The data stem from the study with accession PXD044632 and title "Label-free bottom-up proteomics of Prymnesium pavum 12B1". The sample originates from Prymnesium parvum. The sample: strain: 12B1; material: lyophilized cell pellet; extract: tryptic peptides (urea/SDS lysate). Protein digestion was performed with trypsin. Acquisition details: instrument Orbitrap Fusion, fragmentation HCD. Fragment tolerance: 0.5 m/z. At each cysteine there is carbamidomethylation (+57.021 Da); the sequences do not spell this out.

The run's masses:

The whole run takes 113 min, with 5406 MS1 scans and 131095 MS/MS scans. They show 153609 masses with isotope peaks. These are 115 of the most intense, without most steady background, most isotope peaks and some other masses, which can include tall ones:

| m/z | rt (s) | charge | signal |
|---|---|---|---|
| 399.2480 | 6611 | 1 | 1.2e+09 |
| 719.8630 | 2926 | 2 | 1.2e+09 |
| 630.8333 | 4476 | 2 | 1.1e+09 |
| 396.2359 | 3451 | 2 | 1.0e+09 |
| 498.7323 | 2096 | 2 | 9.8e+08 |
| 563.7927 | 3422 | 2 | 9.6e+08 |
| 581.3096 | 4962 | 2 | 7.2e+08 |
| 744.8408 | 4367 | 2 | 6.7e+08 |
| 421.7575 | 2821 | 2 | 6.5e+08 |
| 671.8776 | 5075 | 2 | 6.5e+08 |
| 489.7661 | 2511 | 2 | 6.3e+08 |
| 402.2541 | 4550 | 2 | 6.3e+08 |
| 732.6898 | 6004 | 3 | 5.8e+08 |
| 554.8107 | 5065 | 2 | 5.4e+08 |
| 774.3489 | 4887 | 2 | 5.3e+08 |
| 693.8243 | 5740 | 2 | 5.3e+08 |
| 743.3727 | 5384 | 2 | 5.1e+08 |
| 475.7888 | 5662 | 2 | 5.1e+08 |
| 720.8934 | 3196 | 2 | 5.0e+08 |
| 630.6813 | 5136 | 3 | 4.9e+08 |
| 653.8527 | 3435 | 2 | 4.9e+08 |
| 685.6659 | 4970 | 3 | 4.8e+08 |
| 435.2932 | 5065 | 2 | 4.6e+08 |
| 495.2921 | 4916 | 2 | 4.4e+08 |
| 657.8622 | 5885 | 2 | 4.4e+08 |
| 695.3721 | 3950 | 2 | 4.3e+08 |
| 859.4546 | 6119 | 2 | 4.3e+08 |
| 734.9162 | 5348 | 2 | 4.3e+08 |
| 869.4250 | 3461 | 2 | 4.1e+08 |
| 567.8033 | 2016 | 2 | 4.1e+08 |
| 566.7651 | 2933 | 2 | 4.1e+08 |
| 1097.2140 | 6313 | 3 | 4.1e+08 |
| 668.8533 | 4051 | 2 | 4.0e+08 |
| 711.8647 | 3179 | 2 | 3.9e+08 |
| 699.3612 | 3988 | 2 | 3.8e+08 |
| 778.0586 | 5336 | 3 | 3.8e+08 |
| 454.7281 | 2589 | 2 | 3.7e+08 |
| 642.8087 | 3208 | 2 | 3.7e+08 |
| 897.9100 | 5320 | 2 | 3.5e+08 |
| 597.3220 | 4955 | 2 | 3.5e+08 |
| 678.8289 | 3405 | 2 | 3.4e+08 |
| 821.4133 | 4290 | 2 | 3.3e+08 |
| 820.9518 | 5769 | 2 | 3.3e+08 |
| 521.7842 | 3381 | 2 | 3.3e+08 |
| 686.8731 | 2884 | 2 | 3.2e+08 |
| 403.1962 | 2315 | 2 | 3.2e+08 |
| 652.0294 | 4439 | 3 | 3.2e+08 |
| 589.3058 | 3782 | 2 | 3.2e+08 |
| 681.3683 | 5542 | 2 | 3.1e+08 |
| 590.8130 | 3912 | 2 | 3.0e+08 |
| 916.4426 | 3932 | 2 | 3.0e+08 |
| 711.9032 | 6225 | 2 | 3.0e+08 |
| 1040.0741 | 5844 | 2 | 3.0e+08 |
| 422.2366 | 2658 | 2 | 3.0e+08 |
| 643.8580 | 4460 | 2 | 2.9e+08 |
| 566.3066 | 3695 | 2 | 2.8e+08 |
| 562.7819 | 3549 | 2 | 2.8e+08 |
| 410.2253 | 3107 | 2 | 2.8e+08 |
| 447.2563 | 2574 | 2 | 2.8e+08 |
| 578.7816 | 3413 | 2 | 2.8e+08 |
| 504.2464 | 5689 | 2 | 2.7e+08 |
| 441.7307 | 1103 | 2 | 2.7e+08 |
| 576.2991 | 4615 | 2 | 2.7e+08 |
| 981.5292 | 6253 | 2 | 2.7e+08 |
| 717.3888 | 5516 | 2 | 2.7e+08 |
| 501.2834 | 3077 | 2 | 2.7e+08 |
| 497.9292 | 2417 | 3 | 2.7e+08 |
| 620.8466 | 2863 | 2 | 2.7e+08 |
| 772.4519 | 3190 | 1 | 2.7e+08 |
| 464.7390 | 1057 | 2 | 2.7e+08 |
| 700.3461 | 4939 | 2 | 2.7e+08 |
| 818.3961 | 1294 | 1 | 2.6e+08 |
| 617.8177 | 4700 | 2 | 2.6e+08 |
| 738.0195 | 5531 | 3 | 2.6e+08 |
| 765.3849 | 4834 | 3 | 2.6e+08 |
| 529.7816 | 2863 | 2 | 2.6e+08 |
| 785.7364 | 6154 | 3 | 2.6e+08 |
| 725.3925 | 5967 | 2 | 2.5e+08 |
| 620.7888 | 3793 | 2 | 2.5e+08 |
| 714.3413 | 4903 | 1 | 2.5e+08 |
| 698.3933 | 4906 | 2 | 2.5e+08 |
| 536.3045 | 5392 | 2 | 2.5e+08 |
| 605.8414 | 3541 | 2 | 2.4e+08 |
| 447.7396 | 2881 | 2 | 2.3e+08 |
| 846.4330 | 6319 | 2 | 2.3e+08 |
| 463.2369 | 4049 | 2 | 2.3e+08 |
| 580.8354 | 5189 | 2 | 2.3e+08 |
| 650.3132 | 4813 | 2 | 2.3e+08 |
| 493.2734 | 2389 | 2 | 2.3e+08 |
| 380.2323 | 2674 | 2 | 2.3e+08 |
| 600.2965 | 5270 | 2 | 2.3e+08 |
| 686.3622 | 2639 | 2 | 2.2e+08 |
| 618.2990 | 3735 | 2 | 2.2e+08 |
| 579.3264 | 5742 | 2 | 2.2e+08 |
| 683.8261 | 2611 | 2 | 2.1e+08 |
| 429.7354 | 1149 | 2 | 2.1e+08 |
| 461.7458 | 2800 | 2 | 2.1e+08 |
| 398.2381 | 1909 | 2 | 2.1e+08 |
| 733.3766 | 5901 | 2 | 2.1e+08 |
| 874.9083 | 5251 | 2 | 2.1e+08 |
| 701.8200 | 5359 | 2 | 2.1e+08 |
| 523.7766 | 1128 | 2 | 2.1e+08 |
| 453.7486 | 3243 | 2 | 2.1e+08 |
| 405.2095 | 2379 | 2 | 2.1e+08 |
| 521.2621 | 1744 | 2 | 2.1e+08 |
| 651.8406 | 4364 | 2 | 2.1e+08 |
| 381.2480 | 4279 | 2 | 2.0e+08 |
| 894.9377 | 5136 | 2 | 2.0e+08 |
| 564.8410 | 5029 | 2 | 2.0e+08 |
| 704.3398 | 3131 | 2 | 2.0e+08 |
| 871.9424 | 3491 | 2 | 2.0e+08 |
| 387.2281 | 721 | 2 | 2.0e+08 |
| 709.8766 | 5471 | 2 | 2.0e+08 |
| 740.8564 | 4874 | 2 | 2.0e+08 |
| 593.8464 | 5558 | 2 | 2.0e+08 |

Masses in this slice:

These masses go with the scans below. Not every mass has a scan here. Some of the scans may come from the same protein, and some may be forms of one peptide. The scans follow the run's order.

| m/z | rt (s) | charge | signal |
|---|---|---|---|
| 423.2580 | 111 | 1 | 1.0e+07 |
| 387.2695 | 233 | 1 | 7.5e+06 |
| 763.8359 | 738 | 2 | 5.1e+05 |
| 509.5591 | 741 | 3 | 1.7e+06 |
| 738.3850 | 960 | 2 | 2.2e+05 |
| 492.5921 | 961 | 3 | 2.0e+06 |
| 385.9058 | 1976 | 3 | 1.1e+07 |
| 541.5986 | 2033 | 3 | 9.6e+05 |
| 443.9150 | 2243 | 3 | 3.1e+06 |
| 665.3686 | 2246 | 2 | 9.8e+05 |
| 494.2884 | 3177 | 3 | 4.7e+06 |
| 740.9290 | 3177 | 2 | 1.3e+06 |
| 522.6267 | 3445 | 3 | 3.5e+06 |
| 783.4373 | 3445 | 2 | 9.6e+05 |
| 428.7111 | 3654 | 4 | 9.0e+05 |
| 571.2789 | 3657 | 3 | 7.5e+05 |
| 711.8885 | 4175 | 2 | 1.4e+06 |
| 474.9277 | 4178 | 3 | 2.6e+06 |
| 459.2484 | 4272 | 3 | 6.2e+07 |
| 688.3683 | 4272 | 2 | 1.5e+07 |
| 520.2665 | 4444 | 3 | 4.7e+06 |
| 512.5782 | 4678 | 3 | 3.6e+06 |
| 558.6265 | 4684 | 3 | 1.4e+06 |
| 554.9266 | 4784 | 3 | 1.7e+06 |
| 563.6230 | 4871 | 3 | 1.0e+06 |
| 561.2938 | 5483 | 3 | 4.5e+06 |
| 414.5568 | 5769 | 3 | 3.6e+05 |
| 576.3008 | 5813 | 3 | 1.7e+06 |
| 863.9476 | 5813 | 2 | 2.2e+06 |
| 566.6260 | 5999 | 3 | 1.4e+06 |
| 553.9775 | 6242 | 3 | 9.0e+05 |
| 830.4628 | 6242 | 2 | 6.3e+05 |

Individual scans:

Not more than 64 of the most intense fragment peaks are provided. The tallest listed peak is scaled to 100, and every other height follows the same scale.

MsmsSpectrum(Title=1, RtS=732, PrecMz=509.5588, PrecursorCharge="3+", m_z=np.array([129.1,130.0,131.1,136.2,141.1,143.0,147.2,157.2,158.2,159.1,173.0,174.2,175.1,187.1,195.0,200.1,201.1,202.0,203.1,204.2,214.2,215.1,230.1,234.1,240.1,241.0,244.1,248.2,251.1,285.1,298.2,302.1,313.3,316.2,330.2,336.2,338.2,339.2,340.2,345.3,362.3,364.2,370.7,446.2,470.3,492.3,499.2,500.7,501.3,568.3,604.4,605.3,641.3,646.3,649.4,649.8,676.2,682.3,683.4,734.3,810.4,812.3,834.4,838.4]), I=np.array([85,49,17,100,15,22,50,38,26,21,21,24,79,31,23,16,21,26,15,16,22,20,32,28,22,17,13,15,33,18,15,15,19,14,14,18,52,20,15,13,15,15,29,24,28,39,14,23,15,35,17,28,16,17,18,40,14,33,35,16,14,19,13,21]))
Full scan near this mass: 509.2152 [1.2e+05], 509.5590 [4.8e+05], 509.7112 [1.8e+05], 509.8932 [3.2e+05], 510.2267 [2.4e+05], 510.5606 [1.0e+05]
Candidates, best first:
1. TQGEDGEKNTEYR: secure
From: Coatomer subunit beta (AB1Y20_001999, A0AB34JA88)
Marked peaks: immonium Y = 136.2; y1-H2O = 157.2; y1 = 175.1; b2 = 230.1; y3++ = 234.1; y2 = 338.2; y7++ = 470.3; y8++ = 499.2; y4 = 568.3; y11++ = 649.4; y5 = 682.3; y6 = 810.4

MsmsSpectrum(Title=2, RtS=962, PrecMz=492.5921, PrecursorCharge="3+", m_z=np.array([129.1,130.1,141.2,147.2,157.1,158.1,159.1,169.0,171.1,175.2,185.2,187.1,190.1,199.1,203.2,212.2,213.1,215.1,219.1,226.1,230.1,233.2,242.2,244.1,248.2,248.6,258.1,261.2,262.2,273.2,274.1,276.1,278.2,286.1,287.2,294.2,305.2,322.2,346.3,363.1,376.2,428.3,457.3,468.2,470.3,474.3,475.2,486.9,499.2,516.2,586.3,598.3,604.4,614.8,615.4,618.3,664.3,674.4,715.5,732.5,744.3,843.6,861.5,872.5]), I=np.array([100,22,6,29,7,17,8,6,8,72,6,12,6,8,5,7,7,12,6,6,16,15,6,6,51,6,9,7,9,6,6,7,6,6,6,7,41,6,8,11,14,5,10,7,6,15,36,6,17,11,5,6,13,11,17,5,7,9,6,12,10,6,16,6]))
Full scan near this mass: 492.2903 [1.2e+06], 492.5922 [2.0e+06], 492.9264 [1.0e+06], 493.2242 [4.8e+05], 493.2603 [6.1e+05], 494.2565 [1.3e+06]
Candidates, best first:
1. KTGDNVEQIKDTK: secure
From: Prolycopene isomerase (crtISO, A0A2D2AH26)
Marked peaks: y1-H2O = 129.1; y1 = 147.2; b2-H2O = 212.2; b2 = 230.1; y2 = 248.2; b3 = 287.2; y3 = 363.1; y4-NH3 = 474.3; b5-NH3 = 499.2; b5 = 516.2; b6-NH3 = 598.3; y5 = 604.4; b11++ or y11-H2O++ = 614.8; b6 = 615.4; y12++ = 674.4; y6 = 732.5; b7 = 744.3; y7 = 861.5; b8 = 872.5

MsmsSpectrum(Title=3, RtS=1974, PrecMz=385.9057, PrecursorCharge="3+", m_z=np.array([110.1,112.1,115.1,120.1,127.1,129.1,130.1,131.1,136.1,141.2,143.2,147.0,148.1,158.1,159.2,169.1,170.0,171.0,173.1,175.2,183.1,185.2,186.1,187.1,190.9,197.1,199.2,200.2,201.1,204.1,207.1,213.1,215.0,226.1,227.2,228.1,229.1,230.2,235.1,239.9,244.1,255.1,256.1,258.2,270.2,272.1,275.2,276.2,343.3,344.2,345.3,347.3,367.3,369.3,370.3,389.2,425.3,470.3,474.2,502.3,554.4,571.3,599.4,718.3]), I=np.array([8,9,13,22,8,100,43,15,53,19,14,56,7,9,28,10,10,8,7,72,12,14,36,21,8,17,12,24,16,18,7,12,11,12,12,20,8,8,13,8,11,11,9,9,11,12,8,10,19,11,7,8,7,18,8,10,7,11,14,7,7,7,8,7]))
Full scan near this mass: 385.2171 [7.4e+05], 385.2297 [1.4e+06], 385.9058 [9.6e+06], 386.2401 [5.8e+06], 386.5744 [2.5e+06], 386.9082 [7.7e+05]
Candidates, best first:
1. SALRKRPAAGK via the M+1 peak: outside chance
2. SALISVLLSPR: outside chance
Different peptides fit this precursor.
Marked peaks (top candidate): y1-H2O = 129.1; y1 = 147.0; b2 = 159.2; y2-H2O or b5+++ = 186.1; y2 = 204.1; a3 = 244.1; b3 = 272.1; y3 = 275.2; y6 = 599.4

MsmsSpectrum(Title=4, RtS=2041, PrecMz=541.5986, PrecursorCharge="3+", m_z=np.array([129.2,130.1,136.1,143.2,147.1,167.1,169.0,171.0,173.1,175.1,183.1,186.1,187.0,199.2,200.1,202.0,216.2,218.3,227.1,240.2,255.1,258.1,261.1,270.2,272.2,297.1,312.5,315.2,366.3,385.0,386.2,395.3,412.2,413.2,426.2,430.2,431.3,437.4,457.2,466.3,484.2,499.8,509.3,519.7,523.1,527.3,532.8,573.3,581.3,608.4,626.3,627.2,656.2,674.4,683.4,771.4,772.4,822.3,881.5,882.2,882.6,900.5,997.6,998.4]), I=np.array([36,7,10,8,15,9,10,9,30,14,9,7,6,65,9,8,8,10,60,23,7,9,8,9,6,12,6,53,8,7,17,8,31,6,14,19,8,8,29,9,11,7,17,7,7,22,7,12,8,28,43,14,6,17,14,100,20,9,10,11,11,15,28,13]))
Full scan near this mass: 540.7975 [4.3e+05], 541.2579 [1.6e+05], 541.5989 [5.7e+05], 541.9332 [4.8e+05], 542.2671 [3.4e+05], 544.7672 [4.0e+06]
Candidates, best first:
1. EKGDPVPEPTEEPAK: secure
From: Nucleolar protein 56 (AB1Y20_023703, A0AB34JFG4)
Marked peaks: y1-H2O = 129.2; y1 = 147.1; y2 = 218.3; b2-H2O = 240.2; b2 = 258.1; b3-H2O or y3-H2O = 297.1; y3 or b3 = 315.2; y7++ = 386.2; b4-H2O = 412.2; y4-H2O = 426.2; b4 = 430.2; b9-H2O++ = 466.3; b5-H2O = 509.3; b5 = 527.3; y5 = 573.3; b11-H2O++ = 581.3; b6-H2O = 608.4; b6 = 626.3; b6 iso1 = 627.2; y6 = 674.4; y13++ = 683.4; y7 = 771.4; y7 iso1 = 772.4; y8 = 900.5; y9 = 997.6; y9 iso1 = 998.4

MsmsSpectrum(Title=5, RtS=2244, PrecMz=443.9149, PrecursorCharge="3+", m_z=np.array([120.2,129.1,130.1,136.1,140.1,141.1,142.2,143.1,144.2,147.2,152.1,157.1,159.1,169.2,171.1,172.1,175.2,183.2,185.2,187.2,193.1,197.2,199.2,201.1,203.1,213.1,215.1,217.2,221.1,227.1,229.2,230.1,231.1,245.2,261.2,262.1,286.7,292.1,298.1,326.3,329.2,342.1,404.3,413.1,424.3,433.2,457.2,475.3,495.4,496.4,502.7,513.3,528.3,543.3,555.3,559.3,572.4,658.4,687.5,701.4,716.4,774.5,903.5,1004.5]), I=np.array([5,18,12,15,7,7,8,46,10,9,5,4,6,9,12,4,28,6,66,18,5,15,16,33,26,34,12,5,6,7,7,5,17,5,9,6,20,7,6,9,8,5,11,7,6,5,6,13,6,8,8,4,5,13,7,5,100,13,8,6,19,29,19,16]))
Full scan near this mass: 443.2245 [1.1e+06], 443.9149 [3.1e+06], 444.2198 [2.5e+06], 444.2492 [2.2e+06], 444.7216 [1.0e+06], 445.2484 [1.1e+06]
Candidates, best first:
1. VLLTESDPATKR: secure
From: Coatomer subunit beta (AB1Y20_001999, A0AB34JA88)
Marked peaks: y2++ = 152.1; y1-H2O = 157.1; y1 = 175.2; a2 = 185.2; b2 = 213.1; y5++ = 286.7; b3 = 326.3; y3 = 404.3; y4-H2O = 457.2; y4 = 475.3; y9++ = 502.7; y5-NH3 = 555.3; y10++ = 559.3; y5 = 572.4; y6 = 687.5; y7 = 774.5; y8 = 903.5; y9 = 1004.5

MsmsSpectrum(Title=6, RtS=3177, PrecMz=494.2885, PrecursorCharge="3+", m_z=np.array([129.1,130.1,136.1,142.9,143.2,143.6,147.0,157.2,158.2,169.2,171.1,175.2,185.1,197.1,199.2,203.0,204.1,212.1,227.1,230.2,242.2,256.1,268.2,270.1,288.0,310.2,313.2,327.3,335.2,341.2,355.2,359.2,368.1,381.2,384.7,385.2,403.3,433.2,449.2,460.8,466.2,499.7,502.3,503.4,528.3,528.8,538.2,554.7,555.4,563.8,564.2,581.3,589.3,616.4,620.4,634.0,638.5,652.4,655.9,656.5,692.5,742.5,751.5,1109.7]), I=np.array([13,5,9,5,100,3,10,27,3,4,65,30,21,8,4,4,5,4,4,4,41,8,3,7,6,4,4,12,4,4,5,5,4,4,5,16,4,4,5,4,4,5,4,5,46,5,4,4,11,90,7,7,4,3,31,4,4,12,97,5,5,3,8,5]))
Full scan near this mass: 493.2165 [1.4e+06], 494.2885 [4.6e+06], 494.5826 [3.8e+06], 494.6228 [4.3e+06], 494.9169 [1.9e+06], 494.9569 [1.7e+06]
Candidates, best first:
1. AVALAGTEVAGRPIR: secure
From: RRM domain-containing protein (AB1Y20_020853, A0AB34JYM3)
Marked peaks: a2 = 143.2; y1-H2O = 157.2; b2 = 171.1; y1 = 175.2; b3 = 242.2; a4 = 327.3; y6++ = 335.2; b4 = 355.2; y7++ = 384.7; y9++ = 499.7; y10++ = 528.3; y11++ = 563.8; y12++ = 620.4; y6-NH3 = 652.4; y13++ = 655.9; y7-NH3 = 751.5

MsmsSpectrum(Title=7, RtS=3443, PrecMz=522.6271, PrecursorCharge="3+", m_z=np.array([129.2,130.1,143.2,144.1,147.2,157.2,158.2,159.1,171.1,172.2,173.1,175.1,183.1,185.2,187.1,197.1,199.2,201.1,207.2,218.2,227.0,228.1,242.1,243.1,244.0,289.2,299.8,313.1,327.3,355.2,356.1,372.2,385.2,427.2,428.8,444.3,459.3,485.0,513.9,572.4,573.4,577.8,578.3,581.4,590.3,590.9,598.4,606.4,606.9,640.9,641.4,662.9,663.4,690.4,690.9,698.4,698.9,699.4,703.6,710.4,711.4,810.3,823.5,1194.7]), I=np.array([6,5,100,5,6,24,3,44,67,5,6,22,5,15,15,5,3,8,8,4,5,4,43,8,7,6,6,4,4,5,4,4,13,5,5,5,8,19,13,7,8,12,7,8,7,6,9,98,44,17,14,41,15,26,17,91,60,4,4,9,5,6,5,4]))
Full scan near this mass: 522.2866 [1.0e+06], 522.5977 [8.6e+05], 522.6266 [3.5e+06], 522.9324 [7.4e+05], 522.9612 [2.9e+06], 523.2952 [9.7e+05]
Candidates, best first:
1. AVALGGEQLEGRPIR: secure
From: RRM domain-containing protein (AB1Y20_020853, A0AB34JYM3)
Marked peaks: a2 = 143.2; y1-H2O = 157.2; b2 = 171.1; y1 = 175.1; b3 = 242.1; a4 = 327.3; y3 = 385.2; y8++ or b10++ = 485.0; y10++ = 577.8; y5-NH3 = 581.4; y5 = 598.4; y11++ = 606.4; y12++ = 662.9; y13++ = 698.4; y6-NH3 = 710.4; y6-NH3 iso1 = 711.4; y7-NH3 = 823.5

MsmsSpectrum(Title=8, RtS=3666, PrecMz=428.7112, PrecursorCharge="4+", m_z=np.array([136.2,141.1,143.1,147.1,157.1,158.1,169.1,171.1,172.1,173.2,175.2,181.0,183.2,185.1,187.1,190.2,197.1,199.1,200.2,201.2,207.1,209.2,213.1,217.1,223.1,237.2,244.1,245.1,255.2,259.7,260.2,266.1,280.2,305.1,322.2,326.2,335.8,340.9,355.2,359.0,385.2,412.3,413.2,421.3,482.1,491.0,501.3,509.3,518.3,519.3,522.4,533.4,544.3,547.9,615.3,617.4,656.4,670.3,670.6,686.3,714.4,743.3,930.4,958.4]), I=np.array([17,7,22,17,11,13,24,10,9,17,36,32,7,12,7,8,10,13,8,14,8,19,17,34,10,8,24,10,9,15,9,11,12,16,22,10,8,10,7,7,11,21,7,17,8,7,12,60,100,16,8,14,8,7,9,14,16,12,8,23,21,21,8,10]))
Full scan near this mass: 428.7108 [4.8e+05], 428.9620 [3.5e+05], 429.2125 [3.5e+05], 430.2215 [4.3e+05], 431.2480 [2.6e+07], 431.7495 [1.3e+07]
Candidates, best first:
1. DENNRPTMHVPVFR: secure
From: 3-keto-5-aminohexanoate cleavage enzyme (AB1Y20_021751, A0AB34JKC5)
Marked peaks: y1-H2O = 157.1; y1-NH3 = 158.1; y1 = 175.2; a2 = 217.1; b4++ = 237.2; y2 = 322.2; b3 = 359.0; y3 = 421.3; y4-NH3 = 501.3; y4 = 518.3; y4 iso1 = 519.3; y13+++ or y9-H2O++ = 533.4; y5 = 617.4; b8 = 958.4

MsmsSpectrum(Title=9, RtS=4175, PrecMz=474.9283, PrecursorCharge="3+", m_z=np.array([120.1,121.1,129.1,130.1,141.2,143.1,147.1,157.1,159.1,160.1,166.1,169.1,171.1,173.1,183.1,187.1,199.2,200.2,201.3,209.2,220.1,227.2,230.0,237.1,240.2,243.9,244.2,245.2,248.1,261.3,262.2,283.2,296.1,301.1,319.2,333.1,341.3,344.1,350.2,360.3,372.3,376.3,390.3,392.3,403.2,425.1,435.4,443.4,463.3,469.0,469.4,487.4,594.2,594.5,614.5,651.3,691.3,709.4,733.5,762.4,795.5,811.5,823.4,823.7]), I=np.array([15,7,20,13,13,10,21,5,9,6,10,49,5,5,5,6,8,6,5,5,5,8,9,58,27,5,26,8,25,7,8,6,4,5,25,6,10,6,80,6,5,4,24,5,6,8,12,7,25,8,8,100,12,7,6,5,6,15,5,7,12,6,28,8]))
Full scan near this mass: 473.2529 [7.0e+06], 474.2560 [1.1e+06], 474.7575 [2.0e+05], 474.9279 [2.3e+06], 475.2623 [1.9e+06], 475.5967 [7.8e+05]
Candidates, best first:
1. VHLIMDNLPAATK: secure
From: Transmembrane 9 superfamily member (AB1Y20_018718, A0AB34JSY5)
Marked peaks: y1-H2O = 129.1; y1 = 147.1; a2 = 209.2; b2 = 237.1; y5++ = 244.2; y2 = 248.1; y3 = 319.2; b3 = 350.2; y4 = 390.3; b4 = 463.3; y5 = 487.4; b6 = 709.4; b7 = 823.4

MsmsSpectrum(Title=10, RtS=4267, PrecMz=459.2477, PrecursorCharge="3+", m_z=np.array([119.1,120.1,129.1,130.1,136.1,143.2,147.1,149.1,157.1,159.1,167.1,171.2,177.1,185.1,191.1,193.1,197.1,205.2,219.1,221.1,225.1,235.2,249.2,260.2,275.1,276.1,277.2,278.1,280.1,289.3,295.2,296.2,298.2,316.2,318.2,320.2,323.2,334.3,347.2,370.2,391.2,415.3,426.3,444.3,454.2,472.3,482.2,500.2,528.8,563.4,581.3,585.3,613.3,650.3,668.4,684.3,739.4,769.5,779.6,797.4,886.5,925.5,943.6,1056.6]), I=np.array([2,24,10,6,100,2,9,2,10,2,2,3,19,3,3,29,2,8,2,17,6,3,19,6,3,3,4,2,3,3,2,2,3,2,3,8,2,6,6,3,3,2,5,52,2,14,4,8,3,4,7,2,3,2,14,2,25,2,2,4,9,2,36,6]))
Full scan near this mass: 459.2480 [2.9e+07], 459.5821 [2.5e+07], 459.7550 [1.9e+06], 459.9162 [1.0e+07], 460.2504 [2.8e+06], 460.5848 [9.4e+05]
Candidates, best first:
1. VGYLGFASHPSLK: secure
From: Carboxylic ester hydrolase (AB1Y20_017621, A0AB34JN88)
Marked peaks: immonium F = 120.1; a2 or y1-H2O = 129.1; immonium Y = 136.1; y1 = 147.1; b2 = 157.1; y2 = 260.2; b3 = 320.2; y3 = 347.2; y7++ = 370.2; y4 = 444.3; y9++ or b5-H2O = 472.3; y10++ = 528.8; y5-H2O = 563.4; y5 = 581.3; y6 = 668.4; y7 = 739.4; y8 = 886.5; y9 = 943.6; y10 = 1056.6

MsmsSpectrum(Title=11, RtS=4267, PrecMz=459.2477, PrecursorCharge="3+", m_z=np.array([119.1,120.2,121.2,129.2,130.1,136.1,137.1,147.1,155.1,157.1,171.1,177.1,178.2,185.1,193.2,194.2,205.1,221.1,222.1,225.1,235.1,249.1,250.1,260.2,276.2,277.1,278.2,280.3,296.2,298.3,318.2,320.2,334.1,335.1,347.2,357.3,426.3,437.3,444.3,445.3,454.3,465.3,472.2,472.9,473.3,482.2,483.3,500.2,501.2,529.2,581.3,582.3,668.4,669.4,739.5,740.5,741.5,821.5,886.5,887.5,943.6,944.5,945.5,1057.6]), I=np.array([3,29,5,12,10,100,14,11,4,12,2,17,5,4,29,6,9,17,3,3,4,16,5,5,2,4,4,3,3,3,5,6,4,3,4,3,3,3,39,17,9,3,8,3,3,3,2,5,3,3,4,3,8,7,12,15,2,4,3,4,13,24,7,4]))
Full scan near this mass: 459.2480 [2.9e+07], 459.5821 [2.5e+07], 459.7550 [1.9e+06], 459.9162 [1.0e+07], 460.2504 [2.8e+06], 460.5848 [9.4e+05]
The same precursor as scan 10 and at about the same time. Shared peaks include that scan's y1, y2, y3, y4, y6, y7, y8 and y9.
Candidates, best first:
1. VGYLGFASHPSLK: secure
From: Carboxylic ester hydrolase (AB1Y20_017621, A0AB34JN88)
Marked peaks: immonium F = 120.2; a2 or y1-H2O = 129.2; immonium Y = 136.1; y1 = 147.1; b2 = 157.1; y2 = 260.2; b3 = 320.2; y3 = 347.2; y4 = 444.3; y6 = 668.4; y7 = 739.5; y8 = 886.5; y9 = 943.6

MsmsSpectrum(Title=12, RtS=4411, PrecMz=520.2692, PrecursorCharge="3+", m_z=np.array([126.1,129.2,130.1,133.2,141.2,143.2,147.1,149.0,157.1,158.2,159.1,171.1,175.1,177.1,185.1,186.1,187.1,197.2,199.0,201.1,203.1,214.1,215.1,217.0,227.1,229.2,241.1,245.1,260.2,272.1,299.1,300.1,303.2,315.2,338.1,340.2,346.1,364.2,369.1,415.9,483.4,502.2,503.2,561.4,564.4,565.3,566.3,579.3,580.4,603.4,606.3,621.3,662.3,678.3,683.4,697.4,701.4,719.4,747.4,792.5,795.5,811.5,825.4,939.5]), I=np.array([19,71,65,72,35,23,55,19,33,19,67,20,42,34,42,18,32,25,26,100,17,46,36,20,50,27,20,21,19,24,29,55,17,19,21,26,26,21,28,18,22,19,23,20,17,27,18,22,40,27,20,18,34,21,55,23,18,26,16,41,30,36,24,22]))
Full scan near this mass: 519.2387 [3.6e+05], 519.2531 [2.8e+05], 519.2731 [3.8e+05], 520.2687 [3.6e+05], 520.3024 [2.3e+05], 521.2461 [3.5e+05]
Candidates, best first: unknown

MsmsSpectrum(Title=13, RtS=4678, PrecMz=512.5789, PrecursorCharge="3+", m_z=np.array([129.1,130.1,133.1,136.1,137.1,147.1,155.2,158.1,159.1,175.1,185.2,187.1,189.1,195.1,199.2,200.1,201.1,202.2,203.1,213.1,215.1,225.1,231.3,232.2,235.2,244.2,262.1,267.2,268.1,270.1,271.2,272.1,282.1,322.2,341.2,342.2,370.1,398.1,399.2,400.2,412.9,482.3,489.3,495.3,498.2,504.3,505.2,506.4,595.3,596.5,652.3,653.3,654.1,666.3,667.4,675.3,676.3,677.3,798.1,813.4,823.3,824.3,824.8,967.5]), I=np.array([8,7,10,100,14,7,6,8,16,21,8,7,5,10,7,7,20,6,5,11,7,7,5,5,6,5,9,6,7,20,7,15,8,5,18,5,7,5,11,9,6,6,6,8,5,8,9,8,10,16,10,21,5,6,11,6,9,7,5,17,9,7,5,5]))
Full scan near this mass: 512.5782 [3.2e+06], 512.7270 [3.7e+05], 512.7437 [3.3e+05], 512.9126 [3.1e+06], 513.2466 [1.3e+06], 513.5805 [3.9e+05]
Candidates, best first: unassigned

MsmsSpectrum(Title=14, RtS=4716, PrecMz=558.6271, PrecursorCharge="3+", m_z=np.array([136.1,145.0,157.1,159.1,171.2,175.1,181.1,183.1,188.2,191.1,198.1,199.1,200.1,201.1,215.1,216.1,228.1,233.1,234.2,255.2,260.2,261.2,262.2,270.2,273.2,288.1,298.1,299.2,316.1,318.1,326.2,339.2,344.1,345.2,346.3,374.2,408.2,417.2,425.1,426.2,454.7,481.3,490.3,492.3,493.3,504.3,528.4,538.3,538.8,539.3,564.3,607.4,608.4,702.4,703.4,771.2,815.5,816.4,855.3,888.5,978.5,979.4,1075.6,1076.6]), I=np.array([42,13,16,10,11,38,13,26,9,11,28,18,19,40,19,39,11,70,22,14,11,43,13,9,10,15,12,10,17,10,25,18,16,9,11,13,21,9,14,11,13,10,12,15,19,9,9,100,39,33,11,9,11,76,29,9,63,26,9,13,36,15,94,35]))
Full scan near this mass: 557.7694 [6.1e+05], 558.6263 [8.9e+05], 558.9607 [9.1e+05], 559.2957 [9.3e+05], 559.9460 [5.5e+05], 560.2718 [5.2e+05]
Candidates, best first:
1. AGSQVGVPYIYNHLR: secure
From: Transmembrane 9 superfamily member (AB1Y20_018718, A0AB34JSY5)
Marked peaks: immonium Y = 136.1; y1-H2O = 157.1; y1 = 175.1; a3 = 188.2; b3-H2O = 198.1; b3 = 216.1; y2-H2O or y4++ = 270.2; y2 = 288.1; b4-H2O = 326.2; b4 = 344.1; y3-NH3 or y6++ = 408.2; y8++ = 538.3; y4 = 539.3; y5 = 702.4; y5 iso1 = 703.4; y6 = 815.5; y6 iso1 = 816.4; y7 = 978.5; y7 iso1 = 979.4; y8 = 1075.6; y8 iso1 = 1076.6

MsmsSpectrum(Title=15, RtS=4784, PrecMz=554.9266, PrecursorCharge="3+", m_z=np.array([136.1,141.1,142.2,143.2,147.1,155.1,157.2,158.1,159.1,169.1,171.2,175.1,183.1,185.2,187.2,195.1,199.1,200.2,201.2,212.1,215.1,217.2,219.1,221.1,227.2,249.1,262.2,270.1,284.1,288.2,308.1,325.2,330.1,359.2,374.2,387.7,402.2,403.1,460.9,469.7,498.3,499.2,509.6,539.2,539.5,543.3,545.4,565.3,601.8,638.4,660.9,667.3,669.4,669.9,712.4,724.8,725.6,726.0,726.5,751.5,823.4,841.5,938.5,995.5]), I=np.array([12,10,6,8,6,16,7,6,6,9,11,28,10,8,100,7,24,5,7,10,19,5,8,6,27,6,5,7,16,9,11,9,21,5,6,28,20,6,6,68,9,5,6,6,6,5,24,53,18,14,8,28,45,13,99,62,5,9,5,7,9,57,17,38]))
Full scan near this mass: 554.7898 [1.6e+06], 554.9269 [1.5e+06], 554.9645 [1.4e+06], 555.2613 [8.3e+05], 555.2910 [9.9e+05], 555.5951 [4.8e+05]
Candidates, best first:
1. DVDMIAEDIRENSR: secure
From: RNA helicase (AB1Y20_017704, A0AB34JP82)
Marked peaks: y1-H2O = 157.2; y1 = 175.1; a2 = 187.2; b2 = 215.1; y2 = 262.2; b3 = 330.1; y3-NH3 = 359.2; b7++ or y6++ = 387.7; y8++ = 509.6; y9++ = 545.4; y10++ = 601.8; y11++ = 667.3; y12++ = 724.8

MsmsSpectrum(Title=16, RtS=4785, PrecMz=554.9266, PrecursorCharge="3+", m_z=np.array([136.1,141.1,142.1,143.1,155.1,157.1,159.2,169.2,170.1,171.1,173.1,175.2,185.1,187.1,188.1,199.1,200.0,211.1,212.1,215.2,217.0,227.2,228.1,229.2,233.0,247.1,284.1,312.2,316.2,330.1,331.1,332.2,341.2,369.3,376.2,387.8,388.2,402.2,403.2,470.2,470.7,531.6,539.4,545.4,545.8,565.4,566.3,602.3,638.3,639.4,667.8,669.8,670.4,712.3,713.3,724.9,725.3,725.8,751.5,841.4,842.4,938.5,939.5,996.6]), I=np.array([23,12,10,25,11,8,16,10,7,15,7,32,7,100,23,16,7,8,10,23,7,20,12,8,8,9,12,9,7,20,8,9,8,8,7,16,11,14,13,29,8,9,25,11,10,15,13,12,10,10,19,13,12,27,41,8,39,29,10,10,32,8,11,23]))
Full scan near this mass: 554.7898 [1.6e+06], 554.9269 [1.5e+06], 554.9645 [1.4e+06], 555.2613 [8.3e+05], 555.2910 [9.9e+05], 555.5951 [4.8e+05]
Same precursor as scan 15 and at about the same time. Shared peaks include that scan's b2, b3, y1, y9++, y10++, y11++ and y12++.
Candidates, best first:
1. DVDMIAEDIRENSR: secure
From: RNA helicase (AB1Y20_017704, A0AB34JP82)
Marked peaks: y1 = 175.2; a2 = 187.1; b2 = 215.2; b3-H2O = 312.2; b3 = 330.1; y3 = 376.2; b7++ or y6++ = 387.8; y9++ = 545.4; y10++ = 602.3; y11++ = 667.8; y12++ = 725.3

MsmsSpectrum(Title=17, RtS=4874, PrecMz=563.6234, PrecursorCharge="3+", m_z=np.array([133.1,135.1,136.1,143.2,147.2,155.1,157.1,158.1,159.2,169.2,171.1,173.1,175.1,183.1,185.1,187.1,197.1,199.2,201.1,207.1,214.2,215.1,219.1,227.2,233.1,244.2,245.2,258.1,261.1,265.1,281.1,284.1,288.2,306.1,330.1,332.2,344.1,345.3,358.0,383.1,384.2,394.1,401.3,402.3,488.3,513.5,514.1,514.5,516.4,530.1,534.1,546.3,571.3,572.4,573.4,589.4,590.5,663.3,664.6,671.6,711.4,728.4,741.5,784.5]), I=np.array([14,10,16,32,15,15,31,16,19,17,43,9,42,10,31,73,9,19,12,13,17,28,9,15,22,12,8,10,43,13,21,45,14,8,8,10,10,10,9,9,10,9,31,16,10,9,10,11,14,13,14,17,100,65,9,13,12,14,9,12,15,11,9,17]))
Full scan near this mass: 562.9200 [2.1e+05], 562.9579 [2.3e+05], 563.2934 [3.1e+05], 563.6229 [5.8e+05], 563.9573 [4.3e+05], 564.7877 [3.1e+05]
Candidates, best first: no peptide assigned

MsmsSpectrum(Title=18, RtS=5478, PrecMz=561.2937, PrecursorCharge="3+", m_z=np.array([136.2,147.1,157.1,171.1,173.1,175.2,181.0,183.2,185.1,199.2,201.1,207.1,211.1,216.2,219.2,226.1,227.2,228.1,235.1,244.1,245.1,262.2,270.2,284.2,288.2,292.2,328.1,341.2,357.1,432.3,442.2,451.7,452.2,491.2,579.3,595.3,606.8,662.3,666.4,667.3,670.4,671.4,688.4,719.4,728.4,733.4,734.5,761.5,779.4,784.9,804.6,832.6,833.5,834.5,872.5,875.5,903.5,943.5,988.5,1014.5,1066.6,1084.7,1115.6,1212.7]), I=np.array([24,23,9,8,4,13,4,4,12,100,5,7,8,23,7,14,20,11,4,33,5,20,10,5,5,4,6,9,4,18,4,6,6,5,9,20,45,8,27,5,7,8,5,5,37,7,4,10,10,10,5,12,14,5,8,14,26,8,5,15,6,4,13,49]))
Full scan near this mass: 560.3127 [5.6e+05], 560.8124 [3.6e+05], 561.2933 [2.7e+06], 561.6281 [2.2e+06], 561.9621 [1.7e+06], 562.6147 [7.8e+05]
Candidates, best first: no reliable match

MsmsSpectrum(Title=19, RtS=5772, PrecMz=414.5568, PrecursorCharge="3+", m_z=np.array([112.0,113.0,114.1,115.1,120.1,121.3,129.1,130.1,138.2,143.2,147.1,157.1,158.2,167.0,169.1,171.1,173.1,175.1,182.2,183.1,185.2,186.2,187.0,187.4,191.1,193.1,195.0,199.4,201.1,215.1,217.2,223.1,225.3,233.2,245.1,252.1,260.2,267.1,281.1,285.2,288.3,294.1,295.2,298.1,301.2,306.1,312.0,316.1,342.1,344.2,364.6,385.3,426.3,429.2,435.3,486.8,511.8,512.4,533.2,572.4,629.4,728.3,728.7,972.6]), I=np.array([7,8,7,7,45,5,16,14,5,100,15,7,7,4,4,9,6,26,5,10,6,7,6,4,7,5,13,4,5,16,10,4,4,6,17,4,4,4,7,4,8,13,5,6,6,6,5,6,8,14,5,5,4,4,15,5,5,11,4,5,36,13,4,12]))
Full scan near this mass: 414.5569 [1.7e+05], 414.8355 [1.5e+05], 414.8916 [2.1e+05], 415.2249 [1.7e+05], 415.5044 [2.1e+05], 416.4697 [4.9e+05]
Candidates, best first:
1. GIVDEVGHFLR: secure
From: Protein kinase domain-containing protein (AB1Y20_016523, A0AB34ID12)
Marked peaks: immonium F = 120.1; a2 = 143.2; y1-H2O = 157.1; b2 = 171.1; y1 = 175.1; y2 = 288.3; b4 = 385.3; y7++ = 429.2; y3 = 435.3; y8++ = 486.8; y4 = 572.4; y5 = 629.4; y6 = 728.3; y8 = 972.6

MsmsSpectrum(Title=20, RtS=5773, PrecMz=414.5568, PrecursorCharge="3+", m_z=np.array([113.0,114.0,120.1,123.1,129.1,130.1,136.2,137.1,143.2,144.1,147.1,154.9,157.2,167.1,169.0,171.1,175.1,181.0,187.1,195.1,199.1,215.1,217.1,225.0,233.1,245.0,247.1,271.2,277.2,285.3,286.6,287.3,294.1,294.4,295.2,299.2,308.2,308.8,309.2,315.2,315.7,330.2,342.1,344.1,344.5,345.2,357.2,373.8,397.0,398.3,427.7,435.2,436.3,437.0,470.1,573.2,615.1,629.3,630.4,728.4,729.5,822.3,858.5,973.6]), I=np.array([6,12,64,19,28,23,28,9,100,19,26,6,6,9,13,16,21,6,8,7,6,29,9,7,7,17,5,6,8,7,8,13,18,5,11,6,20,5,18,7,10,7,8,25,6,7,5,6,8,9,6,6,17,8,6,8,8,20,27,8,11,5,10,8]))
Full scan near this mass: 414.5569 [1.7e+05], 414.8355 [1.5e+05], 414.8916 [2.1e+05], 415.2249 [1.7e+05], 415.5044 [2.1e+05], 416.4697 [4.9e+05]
Same precursor as scan 19 and at about the same time. Shared peaks include that scan's b2, y1, y3, y5 and y6.
Candidates, best first:
1. GIVDEVGHFLR: secure
From: Protein kinase domain-containing protein (AB1Y20_016523, A0AB34ID12)
Marked peaks: immonium F = 120.1; a2 = 143.2; y1-H2O = 157.2; b2 = 171.1; y1 = 175.1; y2-NH3 = 271.2; y5++ = 315.2; y3 = 435.2; y5 = 629.3; y6 = 728.4

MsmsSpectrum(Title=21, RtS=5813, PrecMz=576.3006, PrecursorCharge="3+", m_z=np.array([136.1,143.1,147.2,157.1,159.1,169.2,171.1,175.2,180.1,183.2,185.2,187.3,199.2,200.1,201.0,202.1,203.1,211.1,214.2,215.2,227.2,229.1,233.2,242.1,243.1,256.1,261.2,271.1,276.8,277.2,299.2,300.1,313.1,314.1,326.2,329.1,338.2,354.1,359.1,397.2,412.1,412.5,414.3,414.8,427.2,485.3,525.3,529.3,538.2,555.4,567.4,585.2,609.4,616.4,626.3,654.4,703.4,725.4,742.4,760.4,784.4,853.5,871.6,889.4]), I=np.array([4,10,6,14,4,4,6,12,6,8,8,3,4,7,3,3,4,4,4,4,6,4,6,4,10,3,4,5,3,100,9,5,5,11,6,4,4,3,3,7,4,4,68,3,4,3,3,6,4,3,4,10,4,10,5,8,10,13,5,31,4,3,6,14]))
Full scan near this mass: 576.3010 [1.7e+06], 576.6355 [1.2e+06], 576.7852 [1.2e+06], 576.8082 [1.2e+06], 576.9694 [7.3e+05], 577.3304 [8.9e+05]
Candidates, best first:
1. VAQLLEALEGSSDPAAR: secure
From: phosphoribosylaminoimidazole carboxylase (AB1Y20_005182, A0AB34J549)
Marked peaks: a2 = 143.1; y1-H2O = 157.1; b2 = 171.1; y1 = 175.2; y2-NH3 = 229.1; b3 = 299.2; y4-NH3 = 397.2; y4 = 414.3; b5 = 525.3; y5 = 529.3; y6 = 616.4; b6 = 654.4; y7 = 703.4; b7 = 725.4; y8 = 760.4; y9 = 889.4

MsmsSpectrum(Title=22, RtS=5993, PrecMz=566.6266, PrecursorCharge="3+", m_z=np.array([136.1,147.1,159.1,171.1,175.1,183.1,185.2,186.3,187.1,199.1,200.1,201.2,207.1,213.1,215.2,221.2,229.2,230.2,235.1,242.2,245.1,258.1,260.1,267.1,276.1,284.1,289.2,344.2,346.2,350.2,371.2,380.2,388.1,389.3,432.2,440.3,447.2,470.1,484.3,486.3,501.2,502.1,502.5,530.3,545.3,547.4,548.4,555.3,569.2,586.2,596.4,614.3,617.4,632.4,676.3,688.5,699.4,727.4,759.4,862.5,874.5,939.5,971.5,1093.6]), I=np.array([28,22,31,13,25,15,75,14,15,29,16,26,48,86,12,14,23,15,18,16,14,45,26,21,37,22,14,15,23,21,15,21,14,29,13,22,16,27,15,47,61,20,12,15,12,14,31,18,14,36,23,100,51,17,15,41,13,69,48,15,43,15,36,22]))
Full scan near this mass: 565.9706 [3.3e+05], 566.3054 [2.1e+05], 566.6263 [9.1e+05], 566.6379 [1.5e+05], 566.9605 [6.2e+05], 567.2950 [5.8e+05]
Candidates, best first:
1. SFEHLLPDAADLIEK: secure
From: Coatomer subunit beta (AB1Y20_001999, A0AB34JA88)
Marked peaks: y1 = 147.1; a2 = 207.1; b2 = 235.1; y2-H2O = 258.1; y2 = 276.1; b3-H2O = 346.2; y3-H2O or y7-H2O++ = 371.2; y7++ = 380.2; y3 = 389.3; y4-H2O = 484.3; y9++ = 486.3; b4 = 501.2; b4 iso1 = 502.1; b5-H2O = 596.4; b5 = 614.3; y5 = 617.4; y6 = 688.5; a6 = 699.4; b6 = 727.4; y7 = 759.4; y8 = 874.5; b8 = 939.5; y9 = 971.5

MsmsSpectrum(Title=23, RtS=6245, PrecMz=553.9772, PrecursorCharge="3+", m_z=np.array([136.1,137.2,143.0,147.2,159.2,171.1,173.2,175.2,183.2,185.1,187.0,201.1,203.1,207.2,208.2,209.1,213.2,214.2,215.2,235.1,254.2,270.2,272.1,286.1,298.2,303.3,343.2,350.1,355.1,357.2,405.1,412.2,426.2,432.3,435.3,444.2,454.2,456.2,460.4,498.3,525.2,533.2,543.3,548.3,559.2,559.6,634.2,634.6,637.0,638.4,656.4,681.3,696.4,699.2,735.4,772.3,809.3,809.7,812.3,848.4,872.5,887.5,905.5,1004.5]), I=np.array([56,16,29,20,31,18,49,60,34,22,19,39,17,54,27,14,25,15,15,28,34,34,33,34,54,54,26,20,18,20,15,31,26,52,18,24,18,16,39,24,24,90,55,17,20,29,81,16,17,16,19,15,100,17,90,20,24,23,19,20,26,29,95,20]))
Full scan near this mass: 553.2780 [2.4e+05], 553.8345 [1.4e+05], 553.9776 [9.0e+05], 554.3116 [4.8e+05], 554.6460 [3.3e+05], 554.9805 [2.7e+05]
Candidates, best first:
1. ISAVTALVGLTTTEAGR: secure
From: HECT-type E3 ubiquitin transferase (AB1Y20_007617, A0AB34IW00)
Marked peaks: a2 = 173.2; y1 = 175.2; b2 = 201.1; y2-NH3 = 215.2; b3 = 272.1; y3 = 303.3; a4 = 343.2; y4 = 432.3; b5-H2O or b10-H2O++ = 454.2; b6-H2O = 525.2; y5 = 533.2; b6 = 543.3; y11++ = 559.6; y6 = 634.2; b7-H2O = 638.4; b7 = 656.4; y7 = 735.4; b9 = 812.3; y8 = 848.4; y9-H2O = 887.5; y9 = 905.5; y10 = 1004.5

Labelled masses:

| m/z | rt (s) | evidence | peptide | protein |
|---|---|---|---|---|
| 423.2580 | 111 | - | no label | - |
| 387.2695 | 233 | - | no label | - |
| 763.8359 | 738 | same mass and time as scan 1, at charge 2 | TQGEDGEKNTEYR | Coatomer subunit beta (A0AB34JA88) |
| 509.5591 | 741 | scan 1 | TQGEDGEKNTEYR | Coatomer subunit beta (A0AB34JA88) |
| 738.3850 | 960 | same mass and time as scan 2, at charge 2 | KTGDNVEQIKDTK | crtISO |
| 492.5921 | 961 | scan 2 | KTGDNVEQIKDTK | crtISO |
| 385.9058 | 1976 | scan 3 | SALRKRPAAGK via the M+1 peak (only a guess) | - |
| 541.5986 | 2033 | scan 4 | EKGDPVPEPTEEPAK | Nucleolar protein 56 (A0AB34JFG4) |
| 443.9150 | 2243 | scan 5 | VLLTESDPATKR | Coatomer subunit beta (A0AB34JA88) |
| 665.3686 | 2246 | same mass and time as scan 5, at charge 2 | VLLTESDPATKR | Coatomer subunit beta (A0AB34JA88) |
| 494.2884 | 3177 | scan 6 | AVALAGTEVAGRPIR | RRM domain-containing protein (A0AB34JYM3) |
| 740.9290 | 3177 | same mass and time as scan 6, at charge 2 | AVALAGTEVAGRPIR | RRM domain-containing protein (A0AB34JYM3) |
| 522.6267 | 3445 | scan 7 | AVALGGEQLEGRPIR | RRM domain-containing protein (A0AB34JYM3) |
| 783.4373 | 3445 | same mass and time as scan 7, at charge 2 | AVALGGEQLEGRPIR | RRM domain-containing protein (A0AB34JYM3) |
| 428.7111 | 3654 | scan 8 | DENNRPTMHVPVFR | 3-keto-5-aminohexanoate cleavage enzyme (A0AB34JKC5) |
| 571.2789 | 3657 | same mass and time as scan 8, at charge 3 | DENNRPTMHVPVFR | 3-keto-5-aminohexanoate cleavage enzyme (A0AB34JKC5) |
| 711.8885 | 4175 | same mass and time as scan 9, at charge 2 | VHLIMDNLPAATK | Transmembrane 9 superfamily member (A0AB34JSY5) |
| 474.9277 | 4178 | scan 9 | VHLIMDNLPAATK | Transmembrane 9 superfamily member (A0AB34JSY5) |
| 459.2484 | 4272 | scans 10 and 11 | VGYLGFASHPSLK | Carboxylic ester hydrolase (A0AB34JN88) |
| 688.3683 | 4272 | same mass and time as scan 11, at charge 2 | VGYLGFASHPSLK | Carboxylic ester hydrolase (A0AB34JN88) |
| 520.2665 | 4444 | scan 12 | no label | - |
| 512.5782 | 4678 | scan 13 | no label | - |
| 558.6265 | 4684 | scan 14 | AGSQVGVPYIYNHLR | Transmembrane 9 superfamily member (A0AB34JSY5) |
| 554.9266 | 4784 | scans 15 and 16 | DVDMIAEDIRENSR | RNA helicase (A0AB34JP82) |
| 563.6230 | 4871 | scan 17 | no label | - |
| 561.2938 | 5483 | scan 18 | no label | - |
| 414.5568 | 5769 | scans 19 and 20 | GIVDEVGHFLR | Protein kinase domain-containing protein (A0AB34ID12) |
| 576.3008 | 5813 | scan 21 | VAQLLEALEGSSDPAAR | phosphoribosylaminoimidazole carboxylase (A0AB34J549) |
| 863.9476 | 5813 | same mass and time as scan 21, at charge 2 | VAQLLEALEGSSDPAAR | phosphoribosylaminoimidazole carboxylase (A0AB34J549) |
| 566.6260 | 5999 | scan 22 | SFEHLLPDAADLIEK | Coatomer subunit beta (A0AB34JA88) |
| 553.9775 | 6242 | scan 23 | ISAVTALVGLTTTEAGR | HECT-type E3 ubiquitin transferase (A0AB34IW00) |
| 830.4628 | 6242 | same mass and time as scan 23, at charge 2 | ISAVTALVGLTTTEAGR | HECT-type E3 ubiquitin transferase (A0AB34IW00) |

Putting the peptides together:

- Scans 1, 5 and 22: 3 peptides of Coatomer subunit beta (AB1Y20_001999, A0AB34JA88). These scans cover residues 163-189 and 363-375 of its 942 residues.
- Scans 6 and 7: 2 peptides of RRM domain-containing protein (AB1Y20_020853, A0AB34JYM3). These scans cover residues 293-307 and 402-416 of its 433 residues.
- Scans 9 and 14: 2 peptides of Transmembrane 9 superfamily member (AB1Y20_018718, A0AB34JSY5). These scans cover residues 120-132 and 161-175 of its 626 residues.